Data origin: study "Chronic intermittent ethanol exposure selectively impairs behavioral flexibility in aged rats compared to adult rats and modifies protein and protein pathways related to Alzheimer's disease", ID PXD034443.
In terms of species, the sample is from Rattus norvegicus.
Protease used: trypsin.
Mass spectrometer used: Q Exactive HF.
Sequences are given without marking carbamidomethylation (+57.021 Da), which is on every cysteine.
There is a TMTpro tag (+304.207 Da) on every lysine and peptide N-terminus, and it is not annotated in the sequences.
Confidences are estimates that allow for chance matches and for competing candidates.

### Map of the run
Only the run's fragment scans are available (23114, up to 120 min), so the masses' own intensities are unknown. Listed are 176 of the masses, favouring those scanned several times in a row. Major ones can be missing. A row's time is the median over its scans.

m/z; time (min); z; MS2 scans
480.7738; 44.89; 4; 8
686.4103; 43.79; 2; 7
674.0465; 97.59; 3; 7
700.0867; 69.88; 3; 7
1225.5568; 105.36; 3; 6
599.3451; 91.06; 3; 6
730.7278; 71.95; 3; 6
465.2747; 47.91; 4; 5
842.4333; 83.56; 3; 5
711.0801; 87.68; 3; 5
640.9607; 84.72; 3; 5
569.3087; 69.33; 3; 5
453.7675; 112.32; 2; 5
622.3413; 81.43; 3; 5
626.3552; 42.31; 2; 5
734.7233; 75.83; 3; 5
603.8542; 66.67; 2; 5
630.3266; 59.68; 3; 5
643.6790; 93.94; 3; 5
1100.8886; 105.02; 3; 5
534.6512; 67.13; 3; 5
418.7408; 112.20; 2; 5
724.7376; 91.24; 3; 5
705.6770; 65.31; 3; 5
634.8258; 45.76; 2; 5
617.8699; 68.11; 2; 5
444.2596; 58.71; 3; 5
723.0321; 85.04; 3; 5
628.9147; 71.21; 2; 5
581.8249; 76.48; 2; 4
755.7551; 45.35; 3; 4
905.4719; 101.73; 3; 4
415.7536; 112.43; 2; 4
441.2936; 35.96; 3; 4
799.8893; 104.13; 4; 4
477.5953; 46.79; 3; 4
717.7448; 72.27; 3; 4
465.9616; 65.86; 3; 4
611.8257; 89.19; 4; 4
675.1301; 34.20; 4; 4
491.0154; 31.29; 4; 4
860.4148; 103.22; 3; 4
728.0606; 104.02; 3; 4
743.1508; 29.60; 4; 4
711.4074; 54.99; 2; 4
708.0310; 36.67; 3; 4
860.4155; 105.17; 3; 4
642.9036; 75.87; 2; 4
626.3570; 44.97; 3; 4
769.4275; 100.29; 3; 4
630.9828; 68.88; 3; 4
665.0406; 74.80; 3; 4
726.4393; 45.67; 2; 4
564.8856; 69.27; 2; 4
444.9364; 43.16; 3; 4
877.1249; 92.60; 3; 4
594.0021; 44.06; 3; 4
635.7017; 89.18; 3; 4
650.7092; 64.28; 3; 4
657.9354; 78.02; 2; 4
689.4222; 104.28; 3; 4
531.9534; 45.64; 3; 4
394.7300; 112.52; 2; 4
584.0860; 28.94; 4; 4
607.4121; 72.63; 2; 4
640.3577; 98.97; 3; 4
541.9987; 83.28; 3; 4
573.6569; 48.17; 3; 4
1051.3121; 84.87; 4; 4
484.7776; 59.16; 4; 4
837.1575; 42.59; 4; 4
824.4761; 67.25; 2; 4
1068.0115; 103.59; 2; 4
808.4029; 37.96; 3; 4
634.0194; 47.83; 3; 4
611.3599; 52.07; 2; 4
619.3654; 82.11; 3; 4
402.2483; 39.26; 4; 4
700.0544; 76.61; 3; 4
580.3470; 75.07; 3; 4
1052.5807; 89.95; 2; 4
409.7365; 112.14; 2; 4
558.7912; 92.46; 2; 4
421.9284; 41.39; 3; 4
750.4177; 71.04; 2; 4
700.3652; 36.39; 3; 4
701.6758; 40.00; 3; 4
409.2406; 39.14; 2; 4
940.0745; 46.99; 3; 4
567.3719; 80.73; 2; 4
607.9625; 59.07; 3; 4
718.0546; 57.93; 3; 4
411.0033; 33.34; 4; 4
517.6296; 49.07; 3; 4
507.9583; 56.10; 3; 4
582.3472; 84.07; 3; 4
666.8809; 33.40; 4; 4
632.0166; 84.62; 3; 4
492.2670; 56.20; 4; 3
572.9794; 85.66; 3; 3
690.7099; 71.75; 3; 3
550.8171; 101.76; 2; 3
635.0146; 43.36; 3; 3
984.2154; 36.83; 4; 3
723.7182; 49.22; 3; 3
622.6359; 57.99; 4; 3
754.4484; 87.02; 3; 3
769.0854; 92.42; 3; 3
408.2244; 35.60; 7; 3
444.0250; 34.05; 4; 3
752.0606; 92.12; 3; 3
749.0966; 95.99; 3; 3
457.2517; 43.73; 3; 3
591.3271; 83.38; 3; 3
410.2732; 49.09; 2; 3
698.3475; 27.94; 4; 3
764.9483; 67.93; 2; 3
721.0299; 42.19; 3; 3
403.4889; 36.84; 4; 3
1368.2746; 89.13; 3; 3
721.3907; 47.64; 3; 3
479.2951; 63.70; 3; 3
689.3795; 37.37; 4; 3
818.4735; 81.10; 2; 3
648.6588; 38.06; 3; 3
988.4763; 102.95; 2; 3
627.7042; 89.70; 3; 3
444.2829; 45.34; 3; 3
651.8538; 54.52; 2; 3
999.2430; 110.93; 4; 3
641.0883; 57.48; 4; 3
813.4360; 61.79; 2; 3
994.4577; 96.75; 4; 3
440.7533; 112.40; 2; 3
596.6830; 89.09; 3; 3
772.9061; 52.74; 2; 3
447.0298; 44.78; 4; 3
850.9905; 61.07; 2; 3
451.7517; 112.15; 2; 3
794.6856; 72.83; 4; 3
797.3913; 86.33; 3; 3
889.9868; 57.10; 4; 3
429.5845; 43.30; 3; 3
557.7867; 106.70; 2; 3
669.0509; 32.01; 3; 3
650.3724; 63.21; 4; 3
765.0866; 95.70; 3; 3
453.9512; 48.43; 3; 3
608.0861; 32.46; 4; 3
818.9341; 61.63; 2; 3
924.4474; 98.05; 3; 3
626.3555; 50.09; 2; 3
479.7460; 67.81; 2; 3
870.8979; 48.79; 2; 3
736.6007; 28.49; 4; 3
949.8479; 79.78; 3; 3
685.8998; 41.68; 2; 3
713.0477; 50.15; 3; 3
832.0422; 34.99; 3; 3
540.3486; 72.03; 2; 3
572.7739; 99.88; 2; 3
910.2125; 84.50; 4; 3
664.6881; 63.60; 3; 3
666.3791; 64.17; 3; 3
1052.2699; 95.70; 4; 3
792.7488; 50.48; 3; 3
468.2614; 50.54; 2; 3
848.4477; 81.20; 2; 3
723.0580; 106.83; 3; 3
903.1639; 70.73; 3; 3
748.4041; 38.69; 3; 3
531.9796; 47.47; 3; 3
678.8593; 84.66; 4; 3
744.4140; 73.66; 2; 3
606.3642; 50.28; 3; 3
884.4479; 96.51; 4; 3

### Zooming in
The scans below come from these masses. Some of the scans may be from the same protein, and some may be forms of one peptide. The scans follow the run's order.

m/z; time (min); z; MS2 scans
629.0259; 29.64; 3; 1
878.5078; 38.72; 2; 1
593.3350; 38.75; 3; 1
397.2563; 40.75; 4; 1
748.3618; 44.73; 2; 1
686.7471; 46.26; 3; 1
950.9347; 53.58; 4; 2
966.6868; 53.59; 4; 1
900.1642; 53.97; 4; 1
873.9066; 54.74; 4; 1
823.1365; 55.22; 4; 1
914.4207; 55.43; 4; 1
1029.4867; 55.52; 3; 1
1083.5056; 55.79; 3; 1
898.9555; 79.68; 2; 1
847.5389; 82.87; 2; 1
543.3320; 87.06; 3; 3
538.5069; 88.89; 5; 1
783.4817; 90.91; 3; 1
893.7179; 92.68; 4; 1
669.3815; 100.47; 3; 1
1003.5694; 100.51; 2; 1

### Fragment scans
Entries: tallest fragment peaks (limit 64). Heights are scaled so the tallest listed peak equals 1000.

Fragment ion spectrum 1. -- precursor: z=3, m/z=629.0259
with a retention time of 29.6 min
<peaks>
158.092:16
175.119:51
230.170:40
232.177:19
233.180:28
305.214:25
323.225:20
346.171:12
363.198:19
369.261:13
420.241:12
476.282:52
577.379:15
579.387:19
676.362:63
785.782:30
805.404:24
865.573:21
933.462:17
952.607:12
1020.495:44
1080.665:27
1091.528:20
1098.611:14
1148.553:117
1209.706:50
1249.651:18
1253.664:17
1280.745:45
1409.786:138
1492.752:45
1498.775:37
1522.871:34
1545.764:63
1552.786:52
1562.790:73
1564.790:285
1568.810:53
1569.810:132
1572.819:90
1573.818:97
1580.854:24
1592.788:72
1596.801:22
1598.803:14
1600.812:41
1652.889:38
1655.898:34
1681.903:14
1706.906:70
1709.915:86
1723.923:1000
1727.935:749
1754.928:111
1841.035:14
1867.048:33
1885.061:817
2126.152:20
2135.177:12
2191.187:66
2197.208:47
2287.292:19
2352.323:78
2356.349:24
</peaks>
Annotation: 158.092 -> y1-NH3, 175.119 -> y1, 305.214 -> whole tag, 346.171 -> y3-NH3, 363.198 -> y3, 369.261 -> b1++, 476.282 -> y4, 676.362 -> y6, 805.404 -> y7, 865.573 -> b3, 933.462 -> y8, 952.607 -> b4, 1020.495 -> y9, 1080.665 -> b5, 1091.528 -> y10, 1148.553 -> y11, 1209.706 -> b6, 1280.745 -> b7, 1409.786 -> b8, 1522.871 -> b9, 1885.061 -> precursor
Peptide matches:
* KGASQEAEITSR (prob. 0.90)

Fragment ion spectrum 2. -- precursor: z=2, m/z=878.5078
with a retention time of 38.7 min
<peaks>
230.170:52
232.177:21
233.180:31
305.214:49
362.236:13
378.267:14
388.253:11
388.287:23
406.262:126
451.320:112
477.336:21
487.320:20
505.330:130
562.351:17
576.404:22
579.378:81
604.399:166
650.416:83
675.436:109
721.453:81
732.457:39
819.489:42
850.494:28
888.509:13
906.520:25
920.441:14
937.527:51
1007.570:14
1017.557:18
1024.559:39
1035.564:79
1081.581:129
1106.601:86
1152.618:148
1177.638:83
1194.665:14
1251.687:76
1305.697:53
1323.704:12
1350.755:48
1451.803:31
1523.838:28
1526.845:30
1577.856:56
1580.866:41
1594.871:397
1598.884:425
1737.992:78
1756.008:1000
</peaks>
Annotation: 305.214 -> whole tag, 378.267 -> a1, 406.262 -> b1, 451.320 -> y1, 477.336 -> a2, 487.320 -> b2-H2O, 505.330 -> b2, 562.351 -> y2-NH3, 576.404 -> a3, 579.378 -> y2, 604.399 -> b3, 650.416 -> y3, 675.436 -> b4, 721.453 -> y4, 732.457 -> b5, 819.489 -> b6, 850.494 -> y5, 888.509 -> b7-H2O, 906.520 -> b7, 937.527 -> y6, 1007.570 -> a8, 1017.557 -> b8-H2O, 1024.559 -> y7, 1035.564 -> b8, 1081.581 -> y8, 1106.601 -> b9, 1152.618 -> y9, 1177.638 -> b10, 1251.687 -> y10, 1305.697 -> b11, 1350.755 -> y11, 1756.008 -> precursor
Peptide matches:
* TVVAGSSEAAQK (prob. 0.99)

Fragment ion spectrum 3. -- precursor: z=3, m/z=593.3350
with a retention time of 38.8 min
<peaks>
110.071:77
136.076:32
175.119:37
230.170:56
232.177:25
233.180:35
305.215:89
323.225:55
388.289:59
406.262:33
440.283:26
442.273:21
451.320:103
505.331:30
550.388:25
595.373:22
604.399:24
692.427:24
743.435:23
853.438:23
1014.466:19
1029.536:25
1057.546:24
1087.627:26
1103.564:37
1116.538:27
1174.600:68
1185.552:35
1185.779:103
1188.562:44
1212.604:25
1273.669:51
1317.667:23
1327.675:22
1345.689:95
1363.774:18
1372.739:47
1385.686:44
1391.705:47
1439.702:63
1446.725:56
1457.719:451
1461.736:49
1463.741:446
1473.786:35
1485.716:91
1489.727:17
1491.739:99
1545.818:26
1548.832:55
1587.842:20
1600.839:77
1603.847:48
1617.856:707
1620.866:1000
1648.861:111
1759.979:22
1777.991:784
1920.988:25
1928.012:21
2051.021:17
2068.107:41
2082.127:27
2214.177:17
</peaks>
Annotation: 305.215 -> whole tag, 406.262 -> b1, 451.320 -> y1, 505.331 -> b2, 604.399 -> b3, 1057.546 -> b8, 1103.564 -> y8, 1174.600 -> y9, 1273.669 -> y10, 1327.675 -> b11, 1372.739 -> y11, 1777.991 -> precursor
Peptide matches:
* TVVAGSSEAAQK, carrying a sodium ion in place of a proton (+21.982 Da) at an undetermined site (prob. 0.40)

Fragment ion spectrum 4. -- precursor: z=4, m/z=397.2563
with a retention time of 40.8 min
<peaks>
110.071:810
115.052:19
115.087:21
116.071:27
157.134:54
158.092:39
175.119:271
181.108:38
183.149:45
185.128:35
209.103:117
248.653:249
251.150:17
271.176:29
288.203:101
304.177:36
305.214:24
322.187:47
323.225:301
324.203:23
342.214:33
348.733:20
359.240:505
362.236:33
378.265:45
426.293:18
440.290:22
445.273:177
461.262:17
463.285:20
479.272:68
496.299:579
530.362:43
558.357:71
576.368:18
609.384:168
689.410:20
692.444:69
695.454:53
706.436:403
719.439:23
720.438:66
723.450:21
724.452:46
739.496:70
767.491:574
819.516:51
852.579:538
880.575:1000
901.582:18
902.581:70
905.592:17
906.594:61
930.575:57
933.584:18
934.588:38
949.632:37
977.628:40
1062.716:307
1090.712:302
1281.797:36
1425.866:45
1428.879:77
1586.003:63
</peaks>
Annotation: none
Peptide matches: none found

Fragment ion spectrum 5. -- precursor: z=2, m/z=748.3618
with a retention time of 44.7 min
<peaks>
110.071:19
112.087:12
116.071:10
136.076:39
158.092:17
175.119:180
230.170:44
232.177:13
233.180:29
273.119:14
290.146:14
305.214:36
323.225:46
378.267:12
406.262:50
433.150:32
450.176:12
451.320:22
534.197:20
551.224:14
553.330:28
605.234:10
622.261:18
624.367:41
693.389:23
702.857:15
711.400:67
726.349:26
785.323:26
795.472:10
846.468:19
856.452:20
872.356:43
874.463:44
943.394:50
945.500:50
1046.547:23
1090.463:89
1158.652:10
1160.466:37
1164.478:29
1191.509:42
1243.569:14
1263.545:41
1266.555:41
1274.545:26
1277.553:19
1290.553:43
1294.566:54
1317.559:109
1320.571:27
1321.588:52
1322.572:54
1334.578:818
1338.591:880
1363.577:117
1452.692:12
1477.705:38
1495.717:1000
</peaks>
Annotation: 112.087 -> R-NH3 immonium, 136.076 -> Y immonium, 158.092 -> y1-NH3, 175.119 -> y1, 273.119 -> y2-NH3, 290.146 -> y2, 305.214 -> whole tag, 378.267 -> a1, 406.262 -> b1, 433.150 -> y3-NH3, 450.176 -> y3, 534.197 -> y4-NH3, 551.224 -> y4, 553.330 -> b2, 605.234 -> y5-NH3, 622.261 -> y5, 624.367 -> b3, 693.389 -> b4-H2O, 711.400 -> b4, 785.323 -> y6, 846.468 -> a5, 856.452 -> b5-H2O, 872.356 -> y7, 874.463 -> b5, 943.394 -> y8, 945.500 -> b6, 1046.547 -> b7, 1090.463 -> y9, 1495.717 -> precursor
Peptide matches:
* TFASYATCDR (prob. 0.99)

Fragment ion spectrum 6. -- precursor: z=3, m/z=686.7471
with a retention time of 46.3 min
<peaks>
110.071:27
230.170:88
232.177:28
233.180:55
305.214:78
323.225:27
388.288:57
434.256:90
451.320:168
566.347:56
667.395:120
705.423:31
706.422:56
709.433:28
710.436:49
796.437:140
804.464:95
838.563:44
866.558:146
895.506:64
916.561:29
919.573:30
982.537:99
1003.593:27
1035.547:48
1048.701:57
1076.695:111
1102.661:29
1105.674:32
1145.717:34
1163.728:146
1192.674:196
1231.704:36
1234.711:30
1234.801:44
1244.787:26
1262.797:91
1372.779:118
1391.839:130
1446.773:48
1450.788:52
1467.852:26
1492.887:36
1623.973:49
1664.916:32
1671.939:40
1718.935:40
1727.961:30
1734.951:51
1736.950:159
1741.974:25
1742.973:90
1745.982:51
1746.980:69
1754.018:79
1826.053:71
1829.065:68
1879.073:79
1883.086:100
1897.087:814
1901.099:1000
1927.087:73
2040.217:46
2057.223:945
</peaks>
Annotation: 305.214 -> whole tag, 434.256 -> b1, 451.320 -> y1, 566.347 -> y2, 667.395 -> y3, 796.437 -> y4, 804.464 -> b9++, 838.563 -> a2, 866.558 -> b2, 895.506 -> y5, 982.537 -> y6, 1048.701 -> a4, 1076.695 -> b4, 1145.717 -> b5-H2O, 1163.728 -> b5, 1192.674 -> y8, 1234.801 -> a6, 1244.787 -> b6-H2O, 1262.797 -> b6, 1391.839 -> b7, 1492.887 -> b8
Peptide matches:
* EKPLSVETDK (prob. 0.99)

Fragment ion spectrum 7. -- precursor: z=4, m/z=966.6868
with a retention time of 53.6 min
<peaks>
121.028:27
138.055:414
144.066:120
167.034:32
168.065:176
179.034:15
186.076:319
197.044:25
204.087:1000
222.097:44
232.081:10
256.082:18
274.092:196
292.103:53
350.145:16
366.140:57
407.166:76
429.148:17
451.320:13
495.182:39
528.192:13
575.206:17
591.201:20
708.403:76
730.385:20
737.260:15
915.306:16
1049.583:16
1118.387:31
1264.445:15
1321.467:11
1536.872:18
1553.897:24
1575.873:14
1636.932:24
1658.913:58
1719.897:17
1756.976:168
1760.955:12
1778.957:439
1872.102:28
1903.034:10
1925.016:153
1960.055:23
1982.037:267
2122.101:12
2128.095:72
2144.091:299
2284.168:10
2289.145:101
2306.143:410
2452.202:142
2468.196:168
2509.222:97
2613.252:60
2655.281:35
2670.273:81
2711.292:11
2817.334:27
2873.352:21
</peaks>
Annotation: 138.055 -> oxonium HexNAc fragment, 144.066 -> oxonium HexNAc fragment, 168.065 -> oxonium HexNAc-2H2O, 186.076 -> oxonium HexNAc-H2O, 204.087 -> oxonium HexNAc, 274.092 -> oxonium NeuAc-H2O, 292.103 -> oxonium NeuAc, 366.140 -> oxonium HexHexNAc, 451.320 -> y1, 528.192 -> oxonium Hex2HexNAc, 708.403 -> y3, 1553.897 -> Y0, 1756.976 -> Y1, 1903.034 -> Y1+Fuc, 1960.055 -> Y2, 2122.101 -> Y3, 2284.168 -> Y4
Peptide matches:
* GGN(HexNAc3Hex6Fuc1NeuAc2)VTLPCK (prob. 0.90)

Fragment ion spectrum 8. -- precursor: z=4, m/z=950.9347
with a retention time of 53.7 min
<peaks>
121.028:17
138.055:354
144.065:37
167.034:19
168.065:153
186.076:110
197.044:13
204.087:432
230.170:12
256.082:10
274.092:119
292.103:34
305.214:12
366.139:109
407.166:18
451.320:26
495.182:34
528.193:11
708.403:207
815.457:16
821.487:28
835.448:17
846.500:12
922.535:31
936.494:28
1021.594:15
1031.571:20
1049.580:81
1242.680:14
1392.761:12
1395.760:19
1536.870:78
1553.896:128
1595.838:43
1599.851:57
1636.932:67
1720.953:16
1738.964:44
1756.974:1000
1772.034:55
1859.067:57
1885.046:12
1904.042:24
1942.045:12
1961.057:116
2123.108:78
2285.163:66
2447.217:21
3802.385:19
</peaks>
Annotation: 138.055 -> oxonium HexNAc fragment, 144.065 -> oxonium HexNAc fragment, 168.065 -> oxonium HexNAc-2H2O, 186.076 -> oxonium HexNAc-H2O, 204.087 -> oxonium HexNAc, 274.092 -> oxonium NeuAc-H2O, 292.103 -> oxonium NeuAc, 305.214 -> whole tag, 366.139 -> oxonium HexHexNAc, 451.320 -> y1, 528.193 -> oxonium Hex2HexNAc, 708.403 -> y3, 821.487 -> y4, 846.500 -> b6, 922.535 -> y5, 1021.594 -> y6, 1553.896 -> Y0, 1756.974 -> Y1
Peptide matches:
* GGN(HexNAc5Hex4NeuAc2)VTLPCK at M+1 (prob. 0.90)

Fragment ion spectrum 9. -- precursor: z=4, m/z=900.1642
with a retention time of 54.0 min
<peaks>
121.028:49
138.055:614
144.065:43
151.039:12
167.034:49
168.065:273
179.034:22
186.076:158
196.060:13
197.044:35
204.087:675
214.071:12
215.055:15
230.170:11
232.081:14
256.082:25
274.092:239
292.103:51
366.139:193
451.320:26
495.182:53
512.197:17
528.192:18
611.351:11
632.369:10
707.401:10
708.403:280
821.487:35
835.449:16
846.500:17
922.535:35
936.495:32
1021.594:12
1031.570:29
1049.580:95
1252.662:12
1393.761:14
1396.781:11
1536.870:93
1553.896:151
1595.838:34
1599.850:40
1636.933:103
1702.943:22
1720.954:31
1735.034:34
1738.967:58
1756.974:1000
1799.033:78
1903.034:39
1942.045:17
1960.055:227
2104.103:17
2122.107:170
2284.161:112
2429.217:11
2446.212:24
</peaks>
Annotation: 138.055 -> oxonium HexNAc fragment, 144.065 -> oxonium HexNAc fragment, 168.065 -> oxonium HexNAc-2H2O, 186.076 -> oxonium HexNAc-H2O, 204.087 -> oxonium HexNAc, 274.092 -> oxonium NeuAc-H2O, 292.103 -> oxonium NeuAc, 366.139 -> oxonium HexHexNAc, 451.320 -> y1, 512.197 -> oxonium HexHexNAcFuc, 528.192 -> oxonium Hex2HexNAc, 611.351 -> y2, 632.369 -> b4, 708.403 -> y3, 821.487 -> y4, 846.500 -> b6, 922.535 -> y5, 1021.594 -> y6, 1553.896 -> Y0, 1756.974 -> Y1, 1903.034 -> Y1+Fuc, 1960.055 -> Y2, 2122.107 -> Y3, 2284.161 -> Y4, 2446.212 -> Y5
Peptide matches:
* GGNVTLPCK carrying about 2044 Da of N-glycan of unsettled composition (prob. 0.90)

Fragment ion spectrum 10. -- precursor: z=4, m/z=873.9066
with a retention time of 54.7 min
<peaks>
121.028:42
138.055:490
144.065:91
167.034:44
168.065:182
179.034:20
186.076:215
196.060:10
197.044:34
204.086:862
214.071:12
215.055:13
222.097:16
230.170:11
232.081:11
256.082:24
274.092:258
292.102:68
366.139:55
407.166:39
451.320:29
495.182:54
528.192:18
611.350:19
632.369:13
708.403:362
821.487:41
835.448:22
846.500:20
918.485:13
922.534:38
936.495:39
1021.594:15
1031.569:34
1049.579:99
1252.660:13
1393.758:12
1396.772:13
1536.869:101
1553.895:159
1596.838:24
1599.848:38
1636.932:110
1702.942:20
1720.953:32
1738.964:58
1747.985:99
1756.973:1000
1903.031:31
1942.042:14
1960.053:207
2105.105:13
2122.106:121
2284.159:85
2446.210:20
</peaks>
Annotation: 138.055 -> oxonium HexNAc fragment, 144.065 -> oxonium HexNAc fragment, 168.065 -> oxonium HexNAc-2H2O, 186.076 -> oxonium HexNAc-H2O, 204.086 -> oxonium HexNAc, 274.092 -> oxonium NeuAc-H2O, 292.102 -> oxonium NeuAc, 366.139 -> oxonium HexHexNAc, 451.320 -> y1, 528.192 -> oxonium Hex2HexNAc, 611.350 -> y2, 632.369 -> b4, 708.403 -> y3, 821.487 -> y4, 846.500 -> b6, 922.534 -> y5, 1021.594 -> y6, 1553.895 -> Y0, 1756.973 -> Y1, 1903.031 -> Y1+Fuc, 1960.053 -> Y2, 2122.106 -> Y3, 2284.159 -> Y4, 2446.210 -> Y5
Peptide matches:
* GGN(HexNAc5Hex3Fuc1NeuAc1)VTLPCK (prob. 0.90)

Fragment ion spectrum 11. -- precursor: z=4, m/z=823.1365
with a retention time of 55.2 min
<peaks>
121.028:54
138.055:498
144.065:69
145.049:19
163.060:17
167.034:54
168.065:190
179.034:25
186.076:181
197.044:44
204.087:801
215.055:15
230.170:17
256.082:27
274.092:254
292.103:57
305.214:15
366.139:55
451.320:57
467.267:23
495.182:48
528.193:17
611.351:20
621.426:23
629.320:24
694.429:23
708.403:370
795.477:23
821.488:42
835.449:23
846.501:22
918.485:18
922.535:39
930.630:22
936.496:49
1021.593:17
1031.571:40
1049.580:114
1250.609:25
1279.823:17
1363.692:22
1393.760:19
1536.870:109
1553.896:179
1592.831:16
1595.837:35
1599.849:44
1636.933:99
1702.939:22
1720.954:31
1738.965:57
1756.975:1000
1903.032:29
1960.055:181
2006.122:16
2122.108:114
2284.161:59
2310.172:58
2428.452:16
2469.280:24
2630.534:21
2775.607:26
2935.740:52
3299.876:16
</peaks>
Annotation: 138.055 -> oxonium HexNAc fragment, 144.065 -> oxonium HexNAc fragment, 168.065 -> oxonium HexNAc-2H2O, 186.076 -> oxonium HexNAc-H2O, 204.087 -> oxonium HexNAc, 274.092 -> oxonium NeuAc-H2O, 292.103 -> oxonium NeuAc, 305.214 -> whole tag, 366.139 -> oxonium HexHexNAc, 451.320 -> y1, 528.193 -> oxonium Hex2HexNAc, 611.351 -> y2, 708.403 -> y3, 821.488 -> y4, 846.501 -> b6, 922.535 -> y5, 1553.896 -> Y0, 1756.975 -> Y1, 1903.032 -> Y1+Fuc, 1960.055 -> Y2, 2122.108 -> Y3, 2284.161 -> Y4
Peptide matches:
* GGN(HexNAc4Hex3Fuc1NeuAc1)VTLPCK (prob. 0.90)

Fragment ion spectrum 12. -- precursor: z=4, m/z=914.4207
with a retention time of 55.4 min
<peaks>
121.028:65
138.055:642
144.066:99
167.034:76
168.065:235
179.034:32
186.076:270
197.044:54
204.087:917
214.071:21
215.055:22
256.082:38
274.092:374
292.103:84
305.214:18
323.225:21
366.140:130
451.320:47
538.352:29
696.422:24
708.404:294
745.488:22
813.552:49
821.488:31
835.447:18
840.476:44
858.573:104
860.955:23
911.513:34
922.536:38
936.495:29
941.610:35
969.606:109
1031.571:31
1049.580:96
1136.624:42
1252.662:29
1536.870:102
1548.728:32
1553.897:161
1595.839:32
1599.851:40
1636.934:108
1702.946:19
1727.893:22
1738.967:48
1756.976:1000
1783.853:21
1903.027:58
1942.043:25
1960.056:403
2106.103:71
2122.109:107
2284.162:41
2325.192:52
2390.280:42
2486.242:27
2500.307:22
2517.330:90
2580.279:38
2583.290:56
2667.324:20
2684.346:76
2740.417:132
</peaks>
Annotation: 138.055 -> oxonium HexNAc fragment, 144.066 -> oxonium HexNAc fragment, 168.065 -> oxonium HexNAc-2H2O, 186.076 -> oxonium HexNAc-H2O, 204.087 -> oxonium HexNAc, 274.092 -> oxonium NeuAc-H2O, 292.103 -> oxonium NeuAc, 305.214 -> whole tag, 366.140 -> oxonium HexHexNAc, 451.320 -> y1, 708.404 -> y3, 821.488 -> y4, 922.536 -> y5, 1553.897 -> Y0, 1756.976 -> Y1, 1903.027 -> Y1+Fuc, 1960.056 -> Y2, 2106.103 -> Y2+Fuc, 2122.109 -> Y3, 2284.162 -> Y4
Peptide matches:
* GGN(HexNAc5Hex4Fuc1NeuAc1)VTLPCK (prob. 0.90)

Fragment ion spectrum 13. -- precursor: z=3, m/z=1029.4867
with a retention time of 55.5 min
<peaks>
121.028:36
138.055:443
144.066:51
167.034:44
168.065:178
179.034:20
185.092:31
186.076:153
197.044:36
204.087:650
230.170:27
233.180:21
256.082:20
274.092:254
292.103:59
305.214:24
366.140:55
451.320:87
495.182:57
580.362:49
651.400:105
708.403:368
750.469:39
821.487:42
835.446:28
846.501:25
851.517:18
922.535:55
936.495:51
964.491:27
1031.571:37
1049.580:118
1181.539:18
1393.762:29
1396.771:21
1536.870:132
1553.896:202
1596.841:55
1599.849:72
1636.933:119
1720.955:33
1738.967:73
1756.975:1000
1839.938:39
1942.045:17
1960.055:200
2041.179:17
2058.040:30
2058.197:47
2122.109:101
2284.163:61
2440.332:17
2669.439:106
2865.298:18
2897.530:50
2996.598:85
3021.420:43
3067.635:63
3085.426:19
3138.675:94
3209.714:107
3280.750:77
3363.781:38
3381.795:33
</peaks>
Annotation: 138.055 -> oxonium HexNAc fragment, 144.066 -> oxonium HexNAc fragment, 168.065 -> oxonium HexNAc-2H2O, 186.076 -> oxonium HexNAc-H2O, 204.087 -> oxonium HexNAc, 274.092 -> oxonium NeuAc-H2O, 292.103 -> oxonium NeuAc, 305.214 -> whole tag, 366.140 -> oxonium HexHexNAc, 451.320 -> y1, 708.403 -> y3, 821.487 -> y4, 846.501 -> b6, 922.535 -> y5, 1553.896 -> Y0, 1756.975 -> Y1, 1960.055 -> Y2, 2122.109 -> Y3, 2284.163 -> Y4
Peptide matches:
* GGN(HexNAc3Hex3Fuc1NeuAc1)VTLPCK (prob. 0.90)

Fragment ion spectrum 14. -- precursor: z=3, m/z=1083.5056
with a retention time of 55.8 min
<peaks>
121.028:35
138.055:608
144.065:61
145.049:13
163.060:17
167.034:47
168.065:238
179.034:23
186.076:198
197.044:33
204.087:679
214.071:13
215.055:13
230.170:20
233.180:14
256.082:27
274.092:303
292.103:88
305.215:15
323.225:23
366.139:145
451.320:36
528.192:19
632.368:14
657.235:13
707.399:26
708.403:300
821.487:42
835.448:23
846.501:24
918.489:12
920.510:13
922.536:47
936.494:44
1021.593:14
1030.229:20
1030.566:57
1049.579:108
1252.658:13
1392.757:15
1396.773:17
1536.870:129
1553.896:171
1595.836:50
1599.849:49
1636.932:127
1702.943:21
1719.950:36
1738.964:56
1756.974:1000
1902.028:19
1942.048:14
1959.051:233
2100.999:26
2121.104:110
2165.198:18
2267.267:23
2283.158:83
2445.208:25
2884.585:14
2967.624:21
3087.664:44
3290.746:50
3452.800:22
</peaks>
Annotation: 138.055 -> oxonium HexNAc fragment, 144.065 -> oxonium HexNAc fragment, 168.065 -> oxonium HexNAc-2H2O, 186.076 -> oxonium HexNAc-H2O, 204.087 -> oxonium HexNAc, 274.092 -> oxonium NeuAc-H2O, 292.103 -> oxonium NeuAc, 305.215 -> whole tag, 366.139 -> oxonium HexHexNAc, 451.320 -> y1, 528.192 -> oxonium Hex2HexNAc, 632.368 -> b4, 657.235 -> oxonium HexHexNAcNeuAc, 708.403 -> y3, 821.487 -> y4, 846.501 -> b6, 922.536 -> y5, 1553.896 -> Y0, 1756.974 -> Y1
Peptide matches:
* GGNVTLPCK with an N-glycan of about 1695 Da, composition not settled (prob. 0.90)

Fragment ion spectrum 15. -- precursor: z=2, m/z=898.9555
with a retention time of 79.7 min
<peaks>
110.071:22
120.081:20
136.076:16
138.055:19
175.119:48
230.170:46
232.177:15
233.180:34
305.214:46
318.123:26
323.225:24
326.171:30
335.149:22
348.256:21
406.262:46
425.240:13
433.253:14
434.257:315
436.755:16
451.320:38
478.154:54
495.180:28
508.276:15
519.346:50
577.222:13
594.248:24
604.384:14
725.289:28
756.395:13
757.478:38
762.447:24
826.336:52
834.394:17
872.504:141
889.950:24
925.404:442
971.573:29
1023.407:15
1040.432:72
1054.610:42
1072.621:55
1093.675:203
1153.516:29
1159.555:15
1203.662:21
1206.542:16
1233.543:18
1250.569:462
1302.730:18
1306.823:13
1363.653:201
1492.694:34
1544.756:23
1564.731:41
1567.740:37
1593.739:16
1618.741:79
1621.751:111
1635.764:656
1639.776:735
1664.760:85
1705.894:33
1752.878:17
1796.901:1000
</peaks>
Annotation: 175.119 -> y1, 305.214 -> whole tag, 318.123 -> y2-NH3, 326.171 -> PID internal, 335.149 -> y2, 406.262 -> a1, 425.240 -> PIDV internal, 434.257 -> b1, 478.154 -> y3-NH3, 495.180 -> y3, 519.346 -> a2, 577.222 -> y4-NH3, 594.248 -> y4, 725.289 -> y5, 757.478 -> b4, 826.336 -> y6, 872.504 -> b5, 889.950 -> precursor-H2O++, 925.404 -> y7, 971.573 -> b6, 1023.407 -> y8-NH3, 1040.432 -> y8, 1054.610 -> b7-H2O, 1072.621 -> b7, 1153.516 -> y9, 1203.662 -> b8, 1233.543 -> y10-NH3, 1250.569 -> y10, 1302.730 -> b9, 1363.653 -> y11, 1796.901 -> precursor
Peptide matches:
* ELPIDVTMVCCR (prob. 0.99)

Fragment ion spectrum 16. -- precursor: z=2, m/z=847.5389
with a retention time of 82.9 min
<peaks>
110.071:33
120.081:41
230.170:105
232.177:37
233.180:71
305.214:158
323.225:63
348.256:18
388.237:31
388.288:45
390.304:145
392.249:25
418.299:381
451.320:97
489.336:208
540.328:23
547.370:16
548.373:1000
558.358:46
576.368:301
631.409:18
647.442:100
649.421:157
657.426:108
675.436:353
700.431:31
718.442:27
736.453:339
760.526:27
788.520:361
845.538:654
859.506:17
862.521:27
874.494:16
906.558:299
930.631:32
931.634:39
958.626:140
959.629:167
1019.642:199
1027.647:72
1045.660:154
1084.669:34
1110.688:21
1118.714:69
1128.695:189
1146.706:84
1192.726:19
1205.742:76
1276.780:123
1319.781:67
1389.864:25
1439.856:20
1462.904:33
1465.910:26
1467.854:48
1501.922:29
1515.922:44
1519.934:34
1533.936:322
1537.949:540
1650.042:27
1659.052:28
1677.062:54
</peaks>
Annotation: 305.214 -> whole tag, 390.304 -> a1, 418.299 -> b1, 451.320 -> y1, 489.336 -> b2, 548.373 -> y2, 558.358 -> b3-H2O, 576.368 -> b3, 631.409 -> y3-H2O, 647.442 -> a4, 649.421 -> y3, 657.426 -> b4-H2O, 675.436 -> b4, 718.442 -> y4-H2O, 736.453 -> y4, 760.526 -> a5, 788.520 -> b5, 845.538 -> b6, 906.558 -> y6, 930.631 -> a7, 958.626 -> b7, 959.629 -> b7 13C, 1019.642 -> y7, 1027.647 -> b8-H2O, 1045.660 -> b8, 1118.714 -> y8, 1128.695 -> b9-H2O, 1146.706 -> b9, 1205.742 -> y9, 1276.780 -> y10
Peptide matches:
* IASVLGISTPK (prob. 0.99)

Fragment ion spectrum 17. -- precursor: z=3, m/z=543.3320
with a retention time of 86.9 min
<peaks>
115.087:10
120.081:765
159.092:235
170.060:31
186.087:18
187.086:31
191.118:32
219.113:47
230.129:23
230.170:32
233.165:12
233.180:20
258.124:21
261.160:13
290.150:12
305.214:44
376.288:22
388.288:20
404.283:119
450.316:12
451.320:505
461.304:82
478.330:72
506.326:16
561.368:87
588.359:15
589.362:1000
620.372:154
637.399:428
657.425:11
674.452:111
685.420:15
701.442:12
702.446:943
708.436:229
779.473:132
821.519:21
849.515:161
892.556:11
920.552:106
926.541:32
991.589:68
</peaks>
Annotation: 120.081 -> F immonium, 159.092 -> W immonium, 186.087 -> GQ internal, 191.118 -> FA-CO internal, 219.113 -> FA internal, 230.129 -> AW-CO internal, 233.165 -> IF-CO internal, 258.124 -> AW internal, 261.160 -> IF internal, 290.150 -> FAA internal, 305.214 -> whole tag, 376.288 -> a1, 404.283 -> b1, 451.320 -> y1, 461.304 -> b2, 561.368 -> a3, 589.362 -> b3, 620.372 -> y2-NH3, 637.399 -> y2, 674.452 -> a4, 685.420 -> b4-NH3, 702.446 -> b4, 708.436 -> y3, 779.473 -> y4, 821.519 -> a5, 849.515 -> b5, 892.556 -> a6, 920.552 -> b6, 926.541 -> y5, 991.589 -> b7
Peptide matches:
* VGQIFAAWK (prob. 0.50)
* VGQLFAAWK (prob. 0.50)
Mass alone cannot separate the I and L versions.

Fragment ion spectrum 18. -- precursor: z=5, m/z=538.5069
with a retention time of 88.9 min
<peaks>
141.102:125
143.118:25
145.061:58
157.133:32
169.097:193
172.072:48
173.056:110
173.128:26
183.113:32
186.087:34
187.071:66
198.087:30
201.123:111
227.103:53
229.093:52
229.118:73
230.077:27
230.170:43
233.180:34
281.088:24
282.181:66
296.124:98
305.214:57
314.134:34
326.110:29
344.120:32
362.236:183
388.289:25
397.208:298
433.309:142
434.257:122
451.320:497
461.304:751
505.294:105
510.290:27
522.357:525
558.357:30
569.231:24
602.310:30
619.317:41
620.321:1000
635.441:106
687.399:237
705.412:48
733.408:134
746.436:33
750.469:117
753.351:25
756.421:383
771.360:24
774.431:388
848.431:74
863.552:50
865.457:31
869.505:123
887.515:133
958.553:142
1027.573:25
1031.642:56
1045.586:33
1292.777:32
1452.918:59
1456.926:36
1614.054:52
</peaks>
Annotation: 141.102 -> PA-CO internal, 145.061 -> SG internal, 169.097 -> PA internal, 173.128 -> SL-CO internal, 183.113 -> SL-H2O internal, 186.087 -> GAG internal, 187.071 -> GE internal, 201.123 -> SL internal, 227.103 -> PE internal, 229.118 -> LD internal, 282.181 -> LPA internal, 296.124 -> PES-H2O internal, 305.214 -> whole tag, 314.134 -> PES internal, 362.236 -> b1, 397.208 -> PALD internal, 433.309 -> a2, 451.320 -> y1, 461.304 -> b2, 510.290 -> PALDL internal, 522.357 -> y2, 558.357 -> b3, 635.441 -> y3, 687.399 -> b4, 746.436 -> a5, 750.469 -> y4, 756.421 -> b5-H2O, 774.431 -> b5, 863.552 -> y5, 869.505 -> b6-H2O, 887.515 -> b6, 958.553 -> b7, 1027.573 -> b8-H2O, 1031.642 -> y7, 1045.586 -> b8
Peptide matches:
* GVPESLASGEGAGAGLPALDLAK (prob. 0.99)

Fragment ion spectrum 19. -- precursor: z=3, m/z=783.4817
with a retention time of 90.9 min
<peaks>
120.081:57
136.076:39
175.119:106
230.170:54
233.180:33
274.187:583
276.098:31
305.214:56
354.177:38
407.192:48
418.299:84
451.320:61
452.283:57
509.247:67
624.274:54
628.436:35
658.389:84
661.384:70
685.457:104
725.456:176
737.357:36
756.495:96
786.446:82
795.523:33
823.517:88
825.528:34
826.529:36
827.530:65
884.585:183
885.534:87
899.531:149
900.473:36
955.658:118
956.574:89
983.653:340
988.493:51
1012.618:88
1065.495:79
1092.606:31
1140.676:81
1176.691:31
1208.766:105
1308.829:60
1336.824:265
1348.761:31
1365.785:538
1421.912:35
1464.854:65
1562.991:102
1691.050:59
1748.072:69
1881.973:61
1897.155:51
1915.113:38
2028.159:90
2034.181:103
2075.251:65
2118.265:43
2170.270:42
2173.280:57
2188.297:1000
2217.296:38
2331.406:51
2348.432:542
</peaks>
Annotation: 120.081 -> F immonium, 175.119 -> y1, 274.187 -> y2, 305.214 -> whole tag, 354.177 -> PQQ internal, 452.283 -> b1, 658.389 -> y6, 725.456 -> b7++, 786.446 -> y7, 884.585 -> b2, 899.531 -> y8, 955.658 -> a3, 983.653 -> b3, 1012.618 -> y9, 1140.676 -> y10, 1208.766 -> b5, 1308.829 -> a6, 1336.824 -> b6, 1348.761 -> y12-NH3, 1365.785 -> y12, 1464.854 -> y13, 1562.991 -> b8, 1691.050 -> b9, 1748.072 -> b10, 1897.155 -> y14, 2075.251 -> b13, 2348.432 -> precursor
Peptide matches:
* FKVPQQILQGLVDVR (prob. 0.99)

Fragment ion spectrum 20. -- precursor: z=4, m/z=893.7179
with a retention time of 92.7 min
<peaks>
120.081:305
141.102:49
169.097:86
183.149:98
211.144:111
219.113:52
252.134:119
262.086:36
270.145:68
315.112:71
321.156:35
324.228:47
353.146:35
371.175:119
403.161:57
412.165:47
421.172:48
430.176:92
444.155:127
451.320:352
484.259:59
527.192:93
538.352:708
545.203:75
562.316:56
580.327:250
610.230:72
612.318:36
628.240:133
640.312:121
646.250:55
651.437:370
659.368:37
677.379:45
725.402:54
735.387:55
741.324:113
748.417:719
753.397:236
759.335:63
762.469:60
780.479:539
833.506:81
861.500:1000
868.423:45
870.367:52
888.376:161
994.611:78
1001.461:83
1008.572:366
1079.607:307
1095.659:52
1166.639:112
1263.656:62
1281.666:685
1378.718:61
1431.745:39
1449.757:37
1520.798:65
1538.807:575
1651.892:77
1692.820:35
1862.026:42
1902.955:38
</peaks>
Annotation: 120.081 -> F immonium, 141.102 -> PA-CO internal, 169.097 -> PA internal, 183.149 -> PI-CO internal, 211.144 -> PI internal, 219.113 -> FA internal, 252.134 -> TPA-H2O internal, 262.086 -> TC internal, 270.145 -> TPA internal, 315.112 -> PGC internal, 324.228 -> PII internal, 371.175 -> CPI internal, 421.172 -> FASD internal, 430.176 -> PATC internal, 444.155 -> PGCE internal, 451.320 -> y1, 484.259 -> CPII internal, 538.352 -> y2, 545.203 -> PGCET internal, 562.316 -> b3-H2O, 580.327 -> b3, 640.312 -> PATCPI internal, 646.250 -> PGCETT internal, 651.437 -> y3, 659.368 -> b4-H2O, 677.379 -> b4, 748.417 -> b5, 762.469 -> y4-H2O, 780.479 -> y4, 833.506 -> a6, 861.500 -> b6, 994.611 -> y6, 1008.572 -> b7, 1079.607 -> b8, 1095.659 -> y7, 1166.639 -> b9, 1263.656 -> b10-H2O, 1281.666 -> b10, 1378.718 -> b11, 1431.745 -> b12-H2O, 1449.757 -> b12, 1520.798 -> y11-H2O, 1538.807 -> y11, 1651.892 -> y12, 1692.820 -> b14-H2O, 1862.026 -> y14, 1902.955 -> b16-H2O
Peptide matches:
* SSTPAIFASDPATCPIIPGCETTIEISK (prob. 0.99)

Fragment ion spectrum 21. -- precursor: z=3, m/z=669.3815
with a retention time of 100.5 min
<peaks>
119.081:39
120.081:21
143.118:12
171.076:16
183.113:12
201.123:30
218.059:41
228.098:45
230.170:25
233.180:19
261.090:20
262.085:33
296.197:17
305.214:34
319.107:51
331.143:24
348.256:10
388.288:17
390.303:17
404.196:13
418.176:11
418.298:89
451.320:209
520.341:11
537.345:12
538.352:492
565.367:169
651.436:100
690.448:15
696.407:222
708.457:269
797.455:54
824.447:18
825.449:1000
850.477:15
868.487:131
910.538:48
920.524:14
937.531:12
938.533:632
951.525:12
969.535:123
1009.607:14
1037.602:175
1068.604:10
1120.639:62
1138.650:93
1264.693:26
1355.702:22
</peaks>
Annotation: 120.081 -> F immonium, 183.113 -> VT-H2O internal, 201.123 -> VT internal, 218.059 -> CG internal, 261.090 -> ME internal, 262.085 -> TC internal, 305.214 -> whole tag, 319.107 -> TCG internal, 331.143 -> CGL internal, 390.303 -> a1, 418.176 -> VTCG internal, 418.298 -> b1, 451.320 -> y1, 520.341 -> y2-H2O, 538.352 -> y2, 565.367 -> b2, 651.436 -> y3, 690.448 -> y4-H2O, 696.407 -> b3, 708.457 -> y4, 797.455 -> a4, 825.449 -> b4, 850.477 -> y5-H2O, 868.487 -> y5, 910.538 -> a5, 920.524 -> b5-H2O, 938.533 -> b5, 951.525 -> y6-H2O, 969.535 -> y6, 1009.607 -> a6, 1037.602 -> b6, 1068.604 -> y7, 1120.639 -> b7-H2O, 1138.650 -> b7, 1355.702 -> b9
Peptide matches:
* LFMELVTCGLSK (prob. 0.99)

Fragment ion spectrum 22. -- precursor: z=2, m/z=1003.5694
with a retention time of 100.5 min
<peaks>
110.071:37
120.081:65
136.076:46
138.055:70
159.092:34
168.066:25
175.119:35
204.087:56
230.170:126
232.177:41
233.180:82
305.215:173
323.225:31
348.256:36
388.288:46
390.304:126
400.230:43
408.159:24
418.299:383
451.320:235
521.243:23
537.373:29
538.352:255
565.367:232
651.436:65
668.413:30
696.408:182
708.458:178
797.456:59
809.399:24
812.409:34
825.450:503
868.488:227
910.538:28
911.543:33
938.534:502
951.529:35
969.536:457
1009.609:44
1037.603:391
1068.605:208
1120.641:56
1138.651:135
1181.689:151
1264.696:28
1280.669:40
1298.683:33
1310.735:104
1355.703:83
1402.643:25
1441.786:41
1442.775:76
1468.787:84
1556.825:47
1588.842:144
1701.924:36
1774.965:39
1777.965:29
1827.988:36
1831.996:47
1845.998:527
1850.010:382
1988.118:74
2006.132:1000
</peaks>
The same neutral mass as scan 21, at another charge and at about the same time. Recurring here: that scan's b9, y1, y2, y3, y4, y5, y6 and y7.
Annotation: 120.081 -> F immonium, 305.215 -> whole tag, 390.304 -> a1, 408.159 -> FME internal, 418.299 -> b1, 451.320 -> y1, 521.243 -> FMEL internal, 537.373 -> a2, 538.352 -> y2, 565.367 -> b2, 651.436 -> y3, 668.413 -> a3, 696.408 -> b3, 708.458 -> y4, 797.456 -> a4, 825.450 -> b4, 868.488 -> y5, 910.538 -> a5, 938.534 -> b5, 951.529 -> y6-H2O, 969.536 -> y6, 1009.609 -> a6, 1037.603 -> b6, 1068.605 -> y7, 1120.641 -> b7-H2O, 1138.651 -> b7, 1181.689 -> y8, 1280.669 -> b8-H2O, 1298.683 -> b8, 1310.735 -> y9, 1355.703 -> b9, 1468.787 -> b10, 1588.842 -> y11, 2006.132 -> precursor
Peptide matches:
* LFMELVTCGLSK (prob. 0.99)

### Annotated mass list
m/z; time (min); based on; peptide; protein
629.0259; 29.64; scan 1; KGASQEAEITSR; Mpdz
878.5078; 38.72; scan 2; TVVAGSSEAAQK; Ddah2
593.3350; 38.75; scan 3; TVVAGSSEAAQK and a sodium ion in place of a proton (+21.982 Da), position not fixed by the fragments (only a guess); Ddah2, if the peptide is right
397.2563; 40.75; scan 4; not assigned; -
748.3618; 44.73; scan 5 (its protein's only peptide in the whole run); TFASYATCDR; Sarm1 (rests on one peptide)
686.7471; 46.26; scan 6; EKPLSVETDK; Ro60
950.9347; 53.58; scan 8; GGN(HexNAc5Hex4NeuAc2)VTLPCK at M+1; Hapln1
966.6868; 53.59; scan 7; GGN(HexNAc3Hex6Fuc1NeuAc2)VTLPCK; Hapln1
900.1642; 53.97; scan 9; GGNVTLPCK plus an N-glycan near 2044 Da; its composition is open; Hapln1
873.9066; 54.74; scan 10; GGN(HexNAc5Hex3Fuc1NeuAc1)VTLPCK; Hapln1
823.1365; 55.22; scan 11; GGN(HexNAc4Hex3Fuc1NeuAc1)VTLPCK; Hapln1
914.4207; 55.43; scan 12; GGN(HexNAc5Hex4Fuc1NeuAc1)VTLPCK; Hapln1
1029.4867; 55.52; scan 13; GGN(HexNAc3Hex3Fuc1NeuAc1)VTLPCK; Hapln1
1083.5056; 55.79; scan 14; GGNVTLPCK plus an N-glycan near 1695 Da; its composition is open; Hapln1
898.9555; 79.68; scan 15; ELPIDVTMVCCR; Mpdz
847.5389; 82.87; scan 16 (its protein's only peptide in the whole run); IASVLGISTPK; Fam177a1 (rests on one peptide)
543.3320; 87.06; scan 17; VGQIFAAWK (I or L uncertain); Hapln1
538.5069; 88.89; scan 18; GVPESLASGEGAGAGLPALDLAK; Ddah2
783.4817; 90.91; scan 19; FKVPQQILQGLVDVR; Abhd6
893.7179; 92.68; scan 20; SSTPAIFASDPATCPIIPGCETTIEISK; Mpdz
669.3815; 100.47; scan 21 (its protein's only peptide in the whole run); LFMELVTCGLSK; Mrps31 (rests on one peptide)
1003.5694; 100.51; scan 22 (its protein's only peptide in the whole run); LFMELVTCGLSK; Mrps31 (rests on one peptide)

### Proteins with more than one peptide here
- Scans 1, 15 and 20: 3 peptides of Multiple PDZ domain protein (Mpdz, O55164). These scans cover residues 462-473, 613-624 and 1591-1618 of its 2054 residues.
- Scans 2 and 18: 2 peptides of Putative hydrolase DDAH2 (Ddah2, Q6MG60). These scans cover residues 18-40 and 183-194 of its 285 residues. Scan 3 may belong here too.
- Scans 7, 8, 9, 10, 11, 12, 13, 14 and 17: 2 peptides of Hyaluronan and proteoglycan link protein 1 (Hapln1, P03994). These scans cover residues 54-62 and 289-297 of its 354 residues.